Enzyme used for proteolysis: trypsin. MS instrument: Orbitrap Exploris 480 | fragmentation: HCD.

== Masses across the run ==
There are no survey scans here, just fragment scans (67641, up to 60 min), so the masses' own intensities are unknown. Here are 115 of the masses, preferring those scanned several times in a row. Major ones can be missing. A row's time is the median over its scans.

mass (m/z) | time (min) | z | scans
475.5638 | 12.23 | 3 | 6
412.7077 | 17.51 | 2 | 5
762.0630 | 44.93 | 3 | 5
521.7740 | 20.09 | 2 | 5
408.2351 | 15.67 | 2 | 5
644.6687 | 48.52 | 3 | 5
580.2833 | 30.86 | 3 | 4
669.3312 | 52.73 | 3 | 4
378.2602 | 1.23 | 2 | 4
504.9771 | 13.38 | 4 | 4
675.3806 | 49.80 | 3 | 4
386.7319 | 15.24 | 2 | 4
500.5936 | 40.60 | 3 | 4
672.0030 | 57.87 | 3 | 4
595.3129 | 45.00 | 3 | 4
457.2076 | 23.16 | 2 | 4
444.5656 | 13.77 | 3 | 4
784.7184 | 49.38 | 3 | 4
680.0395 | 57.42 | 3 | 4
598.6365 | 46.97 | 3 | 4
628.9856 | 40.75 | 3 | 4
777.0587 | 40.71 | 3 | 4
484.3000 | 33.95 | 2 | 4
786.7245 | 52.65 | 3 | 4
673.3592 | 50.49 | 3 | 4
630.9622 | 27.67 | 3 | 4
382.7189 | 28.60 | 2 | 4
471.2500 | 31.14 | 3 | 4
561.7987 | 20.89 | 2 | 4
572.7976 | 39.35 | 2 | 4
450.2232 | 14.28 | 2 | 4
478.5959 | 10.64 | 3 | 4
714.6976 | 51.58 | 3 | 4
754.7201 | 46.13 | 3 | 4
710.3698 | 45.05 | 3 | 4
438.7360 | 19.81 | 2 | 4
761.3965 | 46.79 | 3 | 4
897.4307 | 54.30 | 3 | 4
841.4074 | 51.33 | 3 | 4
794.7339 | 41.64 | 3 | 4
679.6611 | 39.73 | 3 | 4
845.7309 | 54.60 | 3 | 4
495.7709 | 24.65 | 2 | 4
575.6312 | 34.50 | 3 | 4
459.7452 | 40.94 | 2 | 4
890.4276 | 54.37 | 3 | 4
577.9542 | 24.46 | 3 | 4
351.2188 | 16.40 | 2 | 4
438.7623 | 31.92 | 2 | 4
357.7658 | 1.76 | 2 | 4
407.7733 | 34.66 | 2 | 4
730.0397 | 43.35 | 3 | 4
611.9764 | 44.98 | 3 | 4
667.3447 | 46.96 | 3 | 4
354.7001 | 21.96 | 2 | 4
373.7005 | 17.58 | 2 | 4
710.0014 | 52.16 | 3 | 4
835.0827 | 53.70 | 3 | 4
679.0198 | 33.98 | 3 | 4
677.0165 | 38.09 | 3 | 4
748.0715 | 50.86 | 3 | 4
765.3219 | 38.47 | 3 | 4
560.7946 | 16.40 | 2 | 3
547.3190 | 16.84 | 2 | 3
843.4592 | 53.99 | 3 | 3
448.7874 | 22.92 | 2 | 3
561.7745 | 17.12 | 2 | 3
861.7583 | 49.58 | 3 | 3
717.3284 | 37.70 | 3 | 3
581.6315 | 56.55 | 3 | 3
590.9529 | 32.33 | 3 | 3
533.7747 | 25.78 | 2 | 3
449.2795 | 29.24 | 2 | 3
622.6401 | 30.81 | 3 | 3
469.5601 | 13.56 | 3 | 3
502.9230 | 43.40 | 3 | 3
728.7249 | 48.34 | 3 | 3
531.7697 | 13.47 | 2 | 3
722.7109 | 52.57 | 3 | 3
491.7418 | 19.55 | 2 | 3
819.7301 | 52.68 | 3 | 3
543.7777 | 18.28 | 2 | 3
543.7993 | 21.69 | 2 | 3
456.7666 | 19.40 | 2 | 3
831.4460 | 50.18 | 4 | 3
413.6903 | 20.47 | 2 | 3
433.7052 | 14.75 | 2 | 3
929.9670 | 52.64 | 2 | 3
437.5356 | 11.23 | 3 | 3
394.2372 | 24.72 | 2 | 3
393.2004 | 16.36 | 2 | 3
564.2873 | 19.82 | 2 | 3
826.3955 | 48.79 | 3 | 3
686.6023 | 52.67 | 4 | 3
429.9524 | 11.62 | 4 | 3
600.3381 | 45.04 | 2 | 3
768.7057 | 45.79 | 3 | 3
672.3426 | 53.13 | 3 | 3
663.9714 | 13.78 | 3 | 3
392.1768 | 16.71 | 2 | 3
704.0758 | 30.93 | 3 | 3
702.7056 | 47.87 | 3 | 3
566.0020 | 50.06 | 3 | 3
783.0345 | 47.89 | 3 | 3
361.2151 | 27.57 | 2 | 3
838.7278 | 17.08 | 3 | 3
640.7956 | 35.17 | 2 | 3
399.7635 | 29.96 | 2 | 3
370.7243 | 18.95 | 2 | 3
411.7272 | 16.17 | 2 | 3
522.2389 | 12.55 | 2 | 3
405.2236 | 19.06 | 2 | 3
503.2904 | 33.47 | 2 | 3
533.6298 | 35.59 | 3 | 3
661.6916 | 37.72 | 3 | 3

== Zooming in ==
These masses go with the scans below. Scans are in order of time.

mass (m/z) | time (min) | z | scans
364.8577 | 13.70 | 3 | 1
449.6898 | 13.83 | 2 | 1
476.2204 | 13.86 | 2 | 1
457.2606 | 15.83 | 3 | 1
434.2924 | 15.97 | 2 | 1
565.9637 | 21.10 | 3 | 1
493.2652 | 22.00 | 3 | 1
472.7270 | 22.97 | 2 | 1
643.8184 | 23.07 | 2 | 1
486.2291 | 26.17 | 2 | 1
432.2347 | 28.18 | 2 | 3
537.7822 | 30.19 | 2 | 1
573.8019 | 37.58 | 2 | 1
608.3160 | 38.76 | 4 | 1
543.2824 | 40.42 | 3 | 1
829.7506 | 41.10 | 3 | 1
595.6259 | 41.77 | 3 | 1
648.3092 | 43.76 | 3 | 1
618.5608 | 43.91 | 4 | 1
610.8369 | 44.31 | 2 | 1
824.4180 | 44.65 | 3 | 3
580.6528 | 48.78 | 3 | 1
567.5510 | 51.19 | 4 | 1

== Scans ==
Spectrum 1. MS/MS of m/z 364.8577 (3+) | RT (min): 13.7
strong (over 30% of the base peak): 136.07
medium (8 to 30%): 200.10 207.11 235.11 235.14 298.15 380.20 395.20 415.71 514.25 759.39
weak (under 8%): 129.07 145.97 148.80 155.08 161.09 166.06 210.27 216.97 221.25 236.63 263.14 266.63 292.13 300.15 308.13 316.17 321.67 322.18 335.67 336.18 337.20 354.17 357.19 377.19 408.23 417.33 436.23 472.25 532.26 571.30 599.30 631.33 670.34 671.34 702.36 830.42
Peak assignments: 161.09 y2, 298.15 y3, 395.20 y4, 532.26 y5, 266.63 y5²⁺, 631.33 y6, 316.17 y6²⁺, 702.36 y7, 759.39 y8, 380.20 y8²⁺, 830.42 y9, 415.71 y9²⁺, 263.14 b2, 377.19 y4-H2O, 235.14 a2, 129.07 internal AG, 200.10 internal AGA, 292.13 internal YAG, 136.07 imm(Y)
Matches:
1. VYAGAVHPHAA [almost certain, 99%]

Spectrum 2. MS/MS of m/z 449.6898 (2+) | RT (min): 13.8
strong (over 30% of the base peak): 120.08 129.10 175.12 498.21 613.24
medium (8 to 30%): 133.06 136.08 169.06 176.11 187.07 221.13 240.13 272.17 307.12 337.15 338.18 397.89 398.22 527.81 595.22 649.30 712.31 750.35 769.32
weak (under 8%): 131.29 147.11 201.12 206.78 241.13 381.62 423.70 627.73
Peak assignments: 175.12 y1, 338.18 y2, 498.21 y3, 613.24 y4, 307.12 y4²⁺, 712.31 y5, 769.32 y6, 187.07 b2, 595.22 y4-H2O, 169.06 b2-H2O, 136.08 imm(Y)
Matches:
1. EGVDC[Carbamidomethyl]YR [almost certain, 98%]

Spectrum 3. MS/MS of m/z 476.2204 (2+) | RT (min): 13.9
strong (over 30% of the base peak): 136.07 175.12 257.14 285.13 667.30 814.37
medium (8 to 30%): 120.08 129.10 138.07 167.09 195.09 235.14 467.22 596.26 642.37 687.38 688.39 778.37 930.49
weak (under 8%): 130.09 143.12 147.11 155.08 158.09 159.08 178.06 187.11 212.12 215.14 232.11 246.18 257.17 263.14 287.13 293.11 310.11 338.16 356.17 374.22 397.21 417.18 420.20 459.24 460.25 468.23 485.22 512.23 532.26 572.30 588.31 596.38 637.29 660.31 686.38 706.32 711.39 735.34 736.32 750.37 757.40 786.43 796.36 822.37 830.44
Peak assignments: 175.12 y1, 467.22 y3, 596.26 y4, 667.30 y5, 814.37 y6, 285.13 b2, 356.17 b3, 485.22 b4, 158.09 y1-NH3, 287.13 y2-NH3, 796.36 y6-H2O, 338.16 b3-H2O, 257.14 a2, 293.11 internal EY, 120.08 imm(F), 136.07 imm(Y)
Matches:
1. HFAEYER [almost certain, 99%]

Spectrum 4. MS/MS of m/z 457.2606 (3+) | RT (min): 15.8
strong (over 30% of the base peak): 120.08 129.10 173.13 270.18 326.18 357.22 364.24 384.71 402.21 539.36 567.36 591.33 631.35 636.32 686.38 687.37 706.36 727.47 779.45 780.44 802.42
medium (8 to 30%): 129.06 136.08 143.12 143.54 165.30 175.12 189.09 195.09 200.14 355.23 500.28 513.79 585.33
Peak assignments: 326.18 y3, 591.33 y5, 706.36 y6, 402.21 y7²⁺, 585.33 y10²⁺, 357.22 b3, 567.36 b5, 779.45 b7, 513.79 b9-H2O²⁺, 173.13 a2, 539.36 a5
Matches:
1. SLRPLPDKHHGL [almost certain, 99%]

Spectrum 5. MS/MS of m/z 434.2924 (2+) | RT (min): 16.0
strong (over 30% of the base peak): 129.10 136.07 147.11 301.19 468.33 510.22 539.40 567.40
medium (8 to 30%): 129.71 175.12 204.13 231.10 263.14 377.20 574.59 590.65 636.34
Peak assignments: 147.11 y1, 204.13 y2, 301.19 y3, 468.33 b4, 567.40 b5, 129.10 y1-H2O
Matches:
1. RVIVVPGK [more likely than not, 80%]
2. another sequence or form [less likely, 20%]

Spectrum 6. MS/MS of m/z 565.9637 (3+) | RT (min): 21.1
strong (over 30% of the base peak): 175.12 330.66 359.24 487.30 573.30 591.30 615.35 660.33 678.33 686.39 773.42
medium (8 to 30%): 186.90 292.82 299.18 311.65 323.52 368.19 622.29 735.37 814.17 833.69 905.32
Peak assignments: 175.12 y1, 359.24 y3, 487.30 y4, 615.35 y5, 686.39 y6, 773.42 y7, 622.29 b5, 311.65 b5²⁺, 735.37 b6, 368.19 b6²⁺, 660.33 b12-H2O²⁺
Matches:
1. LQHQDLSTSAQQIAR [almost certain, 99%]

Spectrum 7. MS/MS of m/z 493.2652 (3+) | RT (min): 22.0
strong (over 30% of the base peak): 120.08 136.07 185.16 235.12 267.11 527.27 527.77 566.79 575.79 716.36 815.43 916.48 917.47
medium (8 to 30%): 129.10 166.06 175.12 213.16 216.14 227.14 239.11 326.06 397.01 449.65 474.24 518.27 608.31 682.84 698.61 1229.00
Peak assignments: 175.12 y1, 474.24 y4, 716.36 y6, 815.43 y7, 916.48 y8, 527.27 y9²⁺, 575.79 y10²⁺, 682.84 y12²⁺, 213.16 b2, 518.27 y9-H2O²⁺, 566.79 y10-H2O²⁺, 185.16 a2, 235.12 internal PH, 527.77 y9²⁺ 13C
Matches:
1. IVDPHTVEINGQR [almost certain, 99%]

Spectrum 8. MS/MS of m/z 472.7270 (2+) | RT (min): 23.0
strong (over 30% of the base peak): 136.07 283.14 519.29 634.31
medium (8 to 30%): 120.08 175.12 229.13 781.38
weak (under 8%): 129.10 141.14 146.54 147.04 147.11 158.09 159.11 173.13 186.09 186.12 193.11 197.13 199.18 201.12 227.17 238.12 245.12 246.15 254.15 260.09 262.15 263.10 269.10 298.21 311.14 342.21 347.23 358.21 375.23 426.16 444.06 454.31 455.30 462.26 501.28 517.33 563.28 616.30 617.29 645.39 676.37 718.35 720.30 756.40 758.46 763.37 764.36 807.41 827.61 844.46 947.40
Peak assignments: 175.12 y1, 262.15 y2, 375.23 y3, 462.26 y4, 519.29 y5, 634.31 y6, 781.38 y7, 311.14 b2, 426.16 b3, 158.09 y1-NH3, 245.12 y2-NH3, 358.21 y3-NH3, 501.28 y5-H2O, 616.30 y6-H2O, 763.37 y7-H2O, 283.14 a2, 173.13 internal SL-CO, 201.12 internal SL, 260.09 internal DGS, 263.10 internal FD, 120.08 imm(F), 136.07 imm(Y)
Matches:
1. YFDGSLSR [almost certain, 99%]

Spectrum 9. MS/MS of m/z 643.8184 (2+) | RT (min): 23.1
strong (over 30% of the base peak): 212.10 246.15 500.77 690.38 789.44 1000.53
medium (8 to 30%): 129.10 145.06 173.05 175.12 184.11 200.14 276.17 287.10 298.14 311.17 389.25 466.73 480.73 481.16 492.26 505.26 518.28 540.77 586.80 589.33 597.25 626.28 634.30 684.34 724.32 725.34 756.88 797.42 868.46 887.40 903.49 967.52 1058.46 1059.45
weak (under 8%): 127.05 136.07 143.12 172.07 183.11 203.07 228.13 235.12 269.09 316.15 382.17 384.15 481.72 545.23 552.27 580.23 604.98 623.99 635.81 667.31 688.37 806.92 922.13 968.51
Peak assignments: 175.12 y1, 276.17 y2, 389.25 y3, 518.28 y4, 589.33 y5, 690.38 y6, 789.44 y7, 903.49 y8, 1000.53 y9, 500.77 y9²⁺, 173.05 b2, 287.10 b3, 384.15 b4, 597.25 b6, 492.26 y9-NH3²⁺, 269.09 b3-H2O, 481.16 b5-NH3, 580.23 b6-NH3, 145.06 a2, 172.07 internal GN, 184.11 internal NP-CO, 212.10 internal NP, 311.17 internal PNV
Matches:
1. DGNPNVTAEITR [almost certain, 99%]
Likely interfering peptide: DSLVHSSPHVALSHVDAR/3 at m/z 643.00, with 203.07 b2, 246.15 y2, 316.15 b3, 684.34 y6, 797.42 y7, 868.46 y8, 967.52 y9

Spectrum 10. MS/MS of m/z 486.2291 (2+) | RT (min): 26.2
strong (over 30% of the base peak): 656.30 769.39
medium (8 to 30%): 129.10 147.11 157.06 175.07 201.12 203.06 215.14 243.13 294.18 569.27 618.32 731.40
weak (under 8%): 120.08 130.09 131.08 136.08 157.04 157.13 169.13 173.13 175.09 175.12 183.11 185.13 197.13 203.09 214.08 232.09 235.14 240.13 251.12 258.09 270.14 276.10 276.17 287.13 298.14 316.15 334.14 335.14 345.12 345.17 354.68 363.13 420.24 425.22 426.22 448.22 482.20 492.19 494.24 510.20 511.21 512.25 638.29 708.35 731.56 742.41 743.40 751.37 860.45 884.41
Peak assignments: 147.11 y1, 294.18 y2, 425.22 y3, 512.25 y4, 569.27 y5, 656.30 y6, 769.39 y7, 884.41 y8, 203.06 b2, 316.15 b3, 129.10 y1-H2O, 130.09 y1-NH3, 276.17 y2-H2O, 494.24 y4-H2O, 638.29 y6-H2O, 751.37 y7-H2O, 298.14 b3-H2O, 175.07 a2, 173.13 internal IS-CO, 183.11 internal IS-H2O, 201.12 internal IS, 214.08 internal SGS-H2O, 232.09 internal SGS, 258.09 internal GSM-H2O, 276.10 internal GSM, 363.13 internal SGSM, 120.08 imm(F)
Matches:
1. SDISGSMFK [almost certain, 99%]

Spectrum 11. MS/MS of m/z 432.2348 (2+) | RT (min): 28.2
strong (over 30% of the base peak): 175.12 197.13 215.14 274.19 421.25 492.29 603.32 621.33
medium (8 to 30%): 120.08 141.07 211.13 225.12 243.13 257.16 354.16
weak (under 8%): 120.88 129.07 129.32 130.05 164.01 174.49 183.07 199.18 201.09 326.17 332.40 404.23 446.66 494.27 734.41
Peak assignments: 175.12 y1, 274.19 y2, 421.25 y3, 492.29 y4, 621.33 y5, 734.41 y6, 243.13 b2, 257.16 y2-NH3, 404.23 y3-NH3, 603.32 y5-H2O, 225.12 b2-H2O, 354.16 b3-H2O, 215.14 a2, 183.07 internal EA-H2O, 201.09 internal EA, 120.08 imm(F)
Matches:
1. ELEAFVR [almost certain, 99%]

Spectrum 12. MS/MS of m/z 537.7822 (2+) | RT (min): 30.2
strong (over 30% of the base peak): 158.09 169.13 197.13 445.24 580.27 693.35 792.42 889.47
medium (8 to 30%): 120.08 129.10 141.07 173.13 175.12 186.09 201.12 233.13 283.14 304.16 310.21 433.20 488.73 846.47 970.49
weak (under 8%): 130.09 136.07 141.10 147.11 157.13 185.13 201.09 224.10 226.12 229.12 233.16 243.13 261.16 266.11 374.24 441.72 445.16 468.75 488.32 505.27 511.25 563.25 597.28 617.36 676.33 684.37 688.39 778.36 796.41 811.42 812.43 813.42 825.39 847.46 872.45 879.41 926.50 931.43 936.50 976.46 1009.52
Peak assignments: 175.12 y1, 304.16 y2, 433.20 y3, 580.27 y4, 693.35 y5, 792.42 y6, 889.47 y7, 445.24 y7²⁺, 186.09 b2, 283.14 b3, 563.25 y4-NH3, 676.33 y5-NH3, 872.45 y7-NH3, 266.11 b3-NH3, 158.09 a2, 169.13 internal PV-CO, 197.13 internal PV, 261.16 internal LF, 310.21 internal PVL, 120.08 imm(F)
Matches:
1. NAPVLFEER [almost certain, 99%]

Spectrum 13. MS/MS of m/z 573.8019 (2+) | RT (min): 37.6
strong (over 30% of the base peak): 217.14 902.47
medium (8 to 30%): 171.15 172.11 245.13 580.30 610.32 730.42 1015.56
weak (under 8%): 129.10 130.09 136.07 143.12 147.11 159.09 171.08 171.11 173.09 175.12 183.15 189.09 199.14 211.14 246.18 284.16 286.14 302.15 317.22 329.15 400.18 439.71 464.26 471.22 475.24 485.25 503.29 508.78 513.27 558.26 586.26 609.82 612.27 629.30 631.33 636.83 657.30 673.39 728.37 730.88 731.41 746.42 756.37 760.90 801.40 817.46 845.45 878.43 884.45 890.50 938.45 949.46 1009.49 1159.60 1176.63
Peak assignments: 147.11 y1, 246.18 y2, 317.22 y3, 503.29 y4, 673.39 y6, 730.42 y7, 845.45 y8, 902.47 y9, 1015.56 y10, 245.13 b2, 302.15 b3, 129.10 y1-H2O, 130.09 y1-NH3, 884.45 y9-H2O, 217.14 a2, 143.12 internal IG-CO, 171.11 internal IG, 286.14 internal IGD, 159.09 imm(W)
Matches:
1. MIGDGVAWAVK [almost certain, 99%]

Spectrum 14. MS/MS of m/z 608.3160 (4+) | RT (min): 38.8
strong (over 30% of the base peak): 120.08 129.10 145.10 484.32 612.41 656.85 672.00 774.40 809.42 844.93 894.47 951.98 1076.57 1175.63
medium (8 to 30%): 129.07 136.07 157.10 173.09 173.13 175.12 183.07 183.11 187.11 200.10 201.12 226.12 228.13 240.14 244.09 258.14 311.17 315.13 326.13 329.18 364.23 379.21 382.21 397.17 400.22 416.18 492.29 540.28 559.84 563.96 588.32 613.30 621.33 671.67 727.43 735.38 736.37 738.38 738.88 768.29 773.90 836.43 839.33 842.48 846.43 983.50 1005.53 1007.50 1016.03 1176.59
Peak assignments: 175.12 y1, 484.32 y4, 612.41 y5, 727.43 y6, 364.23 y6²⁺, 842.48 y7, 1005.53 y8, 1076.57 y9, 773.90 y13²⁺, 809.42 y14²⁺, 844.93 y15²⁺, 894.47 y16²⁺, 951.98 y17²⁺, 1016.03 y18²⁺, 129.07 b2, 228.13 b3, 329.18 b4, 400.22 b5, 983.50 b11, 836.43 y15-NH3²⁺, 1007.50 y18-NH3²⁺, 311.17 b4-H2O, 382.21 b5-H2O, 129.10 internal GV-CO, 145.10 internal TA-CO, 157.10 internal GV, 173.09 internal TA, 173.13 internal VT-CO, 183.11 internal VT-H2O, 200.10 internal AQ, 201.12 internal VT, 240.14 internal GVT-H2O, 244.09 internal QD, 258.14 internal GVT, 315.13 internal AQD, 136.07 imm(Y), 774.40 y13²⁺ 13C
Matches:
1. AGVTAQDVAAVYHAAYDDKPLVR [almost certain, 99%]
Likely interfering peptide: M[Oxidation]HGPEEAAFTNELFGR/3 at m/z 607.95, with 379.21 y3, 492.29 y4, 621.33 y5, 735.38 y6, 768.29 b7, 839.33 b8

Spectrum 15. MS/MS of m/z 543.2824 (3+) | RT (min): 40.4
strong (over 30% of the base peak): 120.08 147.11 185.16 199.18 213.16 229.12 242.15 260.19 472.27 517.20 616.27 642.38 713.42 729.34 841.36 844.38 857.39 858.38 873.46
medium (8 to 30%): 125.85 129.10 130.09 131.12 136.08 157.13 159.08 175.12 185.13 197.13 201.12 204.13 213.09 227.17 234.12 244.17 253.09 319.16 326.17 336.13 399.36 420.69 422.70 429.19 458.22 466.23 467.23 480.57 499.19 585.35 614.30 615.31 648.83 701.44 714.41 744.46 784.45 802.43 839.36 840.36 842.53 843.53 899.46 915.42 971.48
Peak assignments: 147.11 y1, 260.19 y2, 472.27 y4, 585.35 y5, 642.38 y6, 713.42 y7, 784.45 y8, 253.09 b2, 517.20 b4, 616.27 b5, 844.38 b7, 422.70 b7²⁺, 915.42 b8, 458.22 b8²⁺, 129.10 y1-H2O, 130.09 y1-NH3, 336.13 b3-H2O, 499.19 b4-H2O, 242.15 internal AGL, 326.17 internal LPD, 136.08 imm(Y)
Matches:
1. DHTYVLDAAGLPDLK [almost certain, 99%]

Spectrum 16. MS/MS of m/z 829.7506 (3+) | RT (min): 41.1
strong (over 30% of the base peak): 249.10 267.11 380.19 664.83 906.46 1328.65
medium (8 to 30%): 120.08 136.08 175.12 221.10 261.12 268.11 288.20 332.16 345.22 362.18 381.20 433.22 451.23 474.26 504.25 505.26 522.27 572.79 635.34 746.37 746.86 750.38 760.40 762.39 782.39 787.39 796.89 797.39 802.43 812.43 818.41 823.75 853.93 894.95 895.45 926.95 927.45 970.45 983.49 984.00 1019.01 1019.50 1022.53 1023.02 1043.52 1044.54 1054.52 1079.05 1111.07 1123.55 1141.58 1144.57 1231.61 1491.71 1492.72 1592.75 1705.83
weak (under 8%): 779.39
Peak assignments: 175.12 y1, 288.20 y2, 345.22 y3, 474.26 y4, 750.38 y6, 906.46 y8, 1043.52 y9, 1144.57 y10, 572.79 y10²⁺, 1231.61 y11, 1328.65 y12, 664.83 y12²⁺, 1491.71 y13, 746.37 y13²⁺, 1592.75 y14, 796.89 y14²⁺, 1705.83 y15, 926.95 y16²⁺, 983.49 y17²⁺, 1019.01 y18²⁺, 1054.52 y19²⁺, 1111.07 y20²⁺, 267.11 b2, 380.19 b3, 451.23 b4, 522.27 b5, 635.34 b6, 782.39 b7, 1022.53 y19-CH4SO²⁺, 249.10 b2-H2O, 362.18 b3-H2O, 433.22 b4-H2O, 504.25 b5-H2O, 1141.58 b10-H2O, 823.75 precursor-H2O³⁺, 261.12 internal YP, 332.16 internal ALM[Oxidation], 120.08 imm(F), 136.08 imm(Y), 797.39 y14²⁺ 13C, 927.45 y16²⁺ 13C, 984.00 y17²⁺ 13C, 1492.72 y13 13C
Matches:
1. EHLAALM[Oxidation]ITYPSTHGVFEEGIR [almost certain, 99%]

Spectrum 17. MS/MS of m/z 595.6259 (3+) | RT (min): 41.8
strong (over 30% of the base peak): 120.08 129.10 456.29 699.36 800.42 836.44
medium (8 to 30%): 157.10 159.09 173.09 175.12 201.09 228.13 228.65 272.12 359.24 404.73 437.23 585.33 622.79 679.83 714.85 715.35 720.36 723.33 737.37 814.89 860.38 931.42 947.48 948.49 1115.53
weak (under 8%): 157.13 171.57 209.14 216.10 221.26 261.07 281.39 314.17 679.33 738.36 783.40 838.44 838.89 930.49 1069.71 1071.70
Peak assignments: 723.33 y7, 860.38 y8, 931.42 y9, 1115.53 y11, 622.79 y12²⁺, 679.33 y13²⁺, 714.85 y14²⁺, 814.89 y16²⁺, 157.10 b2, 228.13 b3, 836.44 b9-H2O, 129.10 a2, 272.12 internal AEA, 314.17 internal EAI, 679.83 y13²⁺ 13C, 715.35 y14²⁺ 13C
Matches:
1. GVAEAIEAIAHGDESTSK [almost certain, 99%]

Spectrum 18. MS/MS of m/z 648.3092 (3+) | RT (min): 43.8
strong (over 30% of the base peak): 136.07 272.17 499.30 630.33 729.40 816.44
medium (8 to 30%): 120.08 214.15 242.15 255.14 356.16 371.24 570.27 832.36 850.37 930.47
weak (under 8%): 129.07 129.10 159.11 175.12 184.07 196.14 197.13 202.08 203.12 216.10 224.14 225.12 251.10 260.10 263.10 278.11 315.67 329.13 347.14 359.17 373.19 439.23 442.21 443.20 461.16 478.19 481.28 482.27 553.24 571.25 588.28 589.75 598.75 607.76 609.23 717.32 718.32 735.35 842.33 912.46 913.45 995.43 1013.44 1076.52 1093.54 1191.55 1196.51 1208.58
Peak assignments: 175.12 y1, 272.17 y2, 371.24 y3, 499.30 y4, 630.33 y5, 315.67 y5²⁺, 729.40 y6, 816.44 y7, 930.47 y8, 1093.54 y9, 1208.58 y10, 242.15 b2, 373.19 b3, 588.28 b5, 735.35 b6, 850.37 b7, 1013.44 b8, 255.14 y2-NH3, 481.28 y4-H2O, 482.27 y4-NH3, 912.46 y8-H2O, 913.45 y8-NH3, 1076.52 y9-NH3, 1191.55 y10-NH3, 224.14 b2-H2O, 225.12 b2-NH3, 356.16 b3-NH3, 442.21 b4-H2O, 443.20 b4-NH3, 570.27 b5-H2O, 571.25 b5-NH3, 717.32 b6-H2O, 718.32 b6-NH3, 832.36 b7-H2O, 995.43 b8-H2O, 1196.51 b10-H2O, 214.15 a2, 184.07 internal NS-H2O, 197.13 internal VP, 202.08 internal NS, 216.10 internal SQ, 260.10 internal MQ, 263.10 internal FD, 278.11 internal YN, 329.13 internal MSQ-H2O, 347.14 internal MSQ, 359.17 internal VMQ, 478.19 internal SQFD, 120.08 imm(F), 136.07 imm(Y)
Matches:
1. QLMSQFDYNSVMQVPR [almost certain, 99%]

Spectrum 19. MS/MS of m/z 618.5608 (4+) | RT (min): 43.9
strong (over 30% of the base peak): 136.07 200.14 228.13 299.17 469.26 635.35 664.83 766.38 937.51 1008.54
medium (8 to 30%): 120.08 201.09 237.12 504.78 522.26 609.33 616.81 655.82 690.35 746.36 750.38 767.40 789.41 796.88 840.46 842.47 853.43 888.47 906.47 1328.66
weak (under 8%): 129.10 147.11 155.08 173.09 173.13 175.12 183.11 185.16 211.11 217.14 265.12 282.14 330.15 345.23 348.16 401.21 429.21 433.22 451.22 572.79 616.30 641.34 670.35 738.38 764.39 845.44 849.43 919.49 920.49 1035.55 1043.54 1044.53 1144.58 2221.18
Compared with scan 16, this peptide measures about 16.02 Da lighter. Recurring here: scan 16's y8, y9, y10, y10²⁺, y12, y12²⁺, y13²⁺ and y14²⁺. Moved by the same mass: that scan's b7 to 766.38.
Peak assignments: 175.12 y1, 345.23 y3, 750.38 y6, 849.43 y7, 906.47 y8, 1043.54 y9, 1144.58 y10, 572.79 y10²⁺, 616.30 y11²⁺, 1328.66 y12, 664.83 y12²⁺, 746.36 y13²⁺, 796.88 y14²⁺, 853.43 y15²⁺, 451.22 b4, 522.26 b5, 635.35 b6, 766.38 b7, 655.82 y12-H2O²⁺, 433.22 b4-H2O, 330.15 internal YPS-H2O, 348.16 internal YPS, 120.08 imm(F), 136.07 imm(Y), 616.81 y11²⁺ 13C
Matches:
1. EHLAALMITYPSTHGVFEEGIR [highly likely, 90%]
Likely interfering peptide: NIAPGLQFFTK/2 at m/z 618.35, with 147.11 y1, 228.13 b2, 299.17 b3, 670.35 y5, 840.46 y7, 937.51 y8, 1008.54 y9

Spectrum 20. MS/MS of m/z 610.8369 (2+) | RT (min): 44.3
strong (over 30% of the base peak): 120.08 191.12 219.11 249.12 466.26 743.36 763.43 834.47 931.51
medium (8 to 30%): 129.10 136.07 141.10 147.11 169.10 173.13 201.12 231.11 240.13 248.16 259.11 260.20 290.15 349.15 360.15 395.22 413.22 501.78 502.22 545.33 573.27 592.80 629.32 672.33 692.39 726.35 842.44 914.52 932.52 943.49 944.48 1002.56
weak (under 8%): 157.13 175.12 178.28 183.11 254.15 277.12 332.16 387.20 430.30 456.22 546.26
Peak assignments: 147.11 y1, 260.20 y2, 430.30 y4, 545.33 y5, 692.39 y6, 763.43 y7, 834.47 y8, 931.51 y9, 466.26 y9²⁺, 1002.56 y10, 501.78 y10²⁺, 219.11 b2, 290.15 b3, 387.20 b4, 129.10 y1-H2O, 191.12 a2, 141.10 internal AP-CO, 169.10 internal AP, 240.13 internal AAP, 502.22 internal PAAFD, 573.27 internal PAAFDA, 120.08 imm(F)
Matches:
1. FAAPAAFDAVLK [almost certain, 99%]
Likely interfering peptide: EFTVNSFFTK/2 at m/z 610.30, with 248.16 y2, 277.12 b2, 395.22 y3, 629.32 y5, 743.36 y6, 842.44 y7

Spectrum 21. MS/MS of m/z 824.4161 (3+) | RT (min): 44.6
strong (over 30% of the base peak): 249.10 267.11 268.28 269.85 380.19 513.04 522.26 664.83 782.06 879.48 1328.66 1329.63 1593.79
Same neutral mass as scan 19, at another charge. The peaks in common include scan 19's b5, y12 and y12²⁺.
Peak assignments: 1328.66 y12, 664.83 y12²⁺, 267.11 b2, 380.19 b3, 522.26 b5, 879.48 b8, 249.10 b2-H2O
Matches:
1. EHLAALMITYPSTHGVFEEGIR [about even, 60%]
2. another sequence or form [about even, 40%]

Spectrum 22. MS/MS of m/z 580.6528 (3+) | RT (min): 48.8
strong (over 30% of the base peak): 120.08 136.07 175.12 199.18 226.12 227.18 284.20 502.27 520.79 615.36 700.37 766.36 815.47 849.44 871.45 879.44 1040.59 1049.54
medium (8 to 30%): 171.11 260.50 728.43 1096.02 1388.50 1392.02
Peak assignments: 175.12 y1, 502.27 y4, 615.36 y5, 728.43 y6, 815.47 y7, 1040.59 y9, 520.79 y9²⁺, 227.18 b2, 700.37 b6, 199.18 a2, 226.12 internal PQ, 120.08 imm(F)
Matches:
1. ILDPFNPQSILAQQR [almost certain, 99%]

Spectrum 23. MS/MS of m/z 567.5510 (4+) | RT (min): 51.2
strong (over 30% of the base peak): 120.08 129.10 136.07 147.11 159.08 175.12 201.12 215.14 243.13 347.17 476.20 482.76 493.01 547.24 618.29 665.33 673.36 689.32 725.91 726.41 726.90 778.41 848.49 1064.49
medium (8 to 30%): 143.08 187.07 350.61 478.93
Peak assignments: -
Matches: no reliable match

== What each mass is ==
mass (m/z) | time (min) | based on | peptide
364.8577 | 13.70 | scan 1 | VYAGAVHPHAA
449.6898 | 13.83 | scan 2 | EGVDC[Carbamidomethyl]YR
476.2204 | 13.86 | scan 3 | HFAEYER
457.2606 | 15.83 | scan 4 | SLRPLPDKHHGL
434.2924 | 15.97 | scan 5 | RVIVVPGK (uncertain)
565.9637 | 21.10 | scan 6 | LQHQDLSTSAQQIAR
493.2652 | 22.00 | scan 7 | IVDPHTVEINGQR
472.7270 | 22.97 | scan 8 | YFDGSLSR
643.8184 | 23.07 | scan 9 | DGNPNVTAEITR
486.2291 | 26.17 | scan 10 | SDISGSMFK
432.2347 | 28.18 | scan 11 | ELEAFVR
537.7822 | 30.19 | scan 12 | NAPVLFEER
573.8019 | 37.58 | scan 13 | MIGDGVAWAVK
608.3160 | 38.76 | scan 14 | AGVTAQDVAAVYHAAYDDKPLVR
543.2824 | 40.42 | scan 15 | DHTYVLDAAGLPDLK
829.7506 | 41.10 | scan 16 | EHLAALM[Oxidation]ITYPSTHGVFEEGIR
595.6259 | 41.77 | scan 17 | GVAEAIEAIAHGDESTSK
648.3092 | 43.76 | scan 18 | QLMSQFDYNSVMQVPR
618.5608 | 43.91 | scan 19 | EHLAALMITYPSTHGVFEEGIR
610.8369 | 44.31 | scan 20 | FAAPAAFDAVLK
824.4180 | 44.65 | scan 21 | EHLAALMITYPSTHGVFEEGIR (uncertain)
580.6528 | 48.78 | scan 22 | ILDPFNPQSILAQQR
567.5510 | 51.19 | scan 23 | not assigned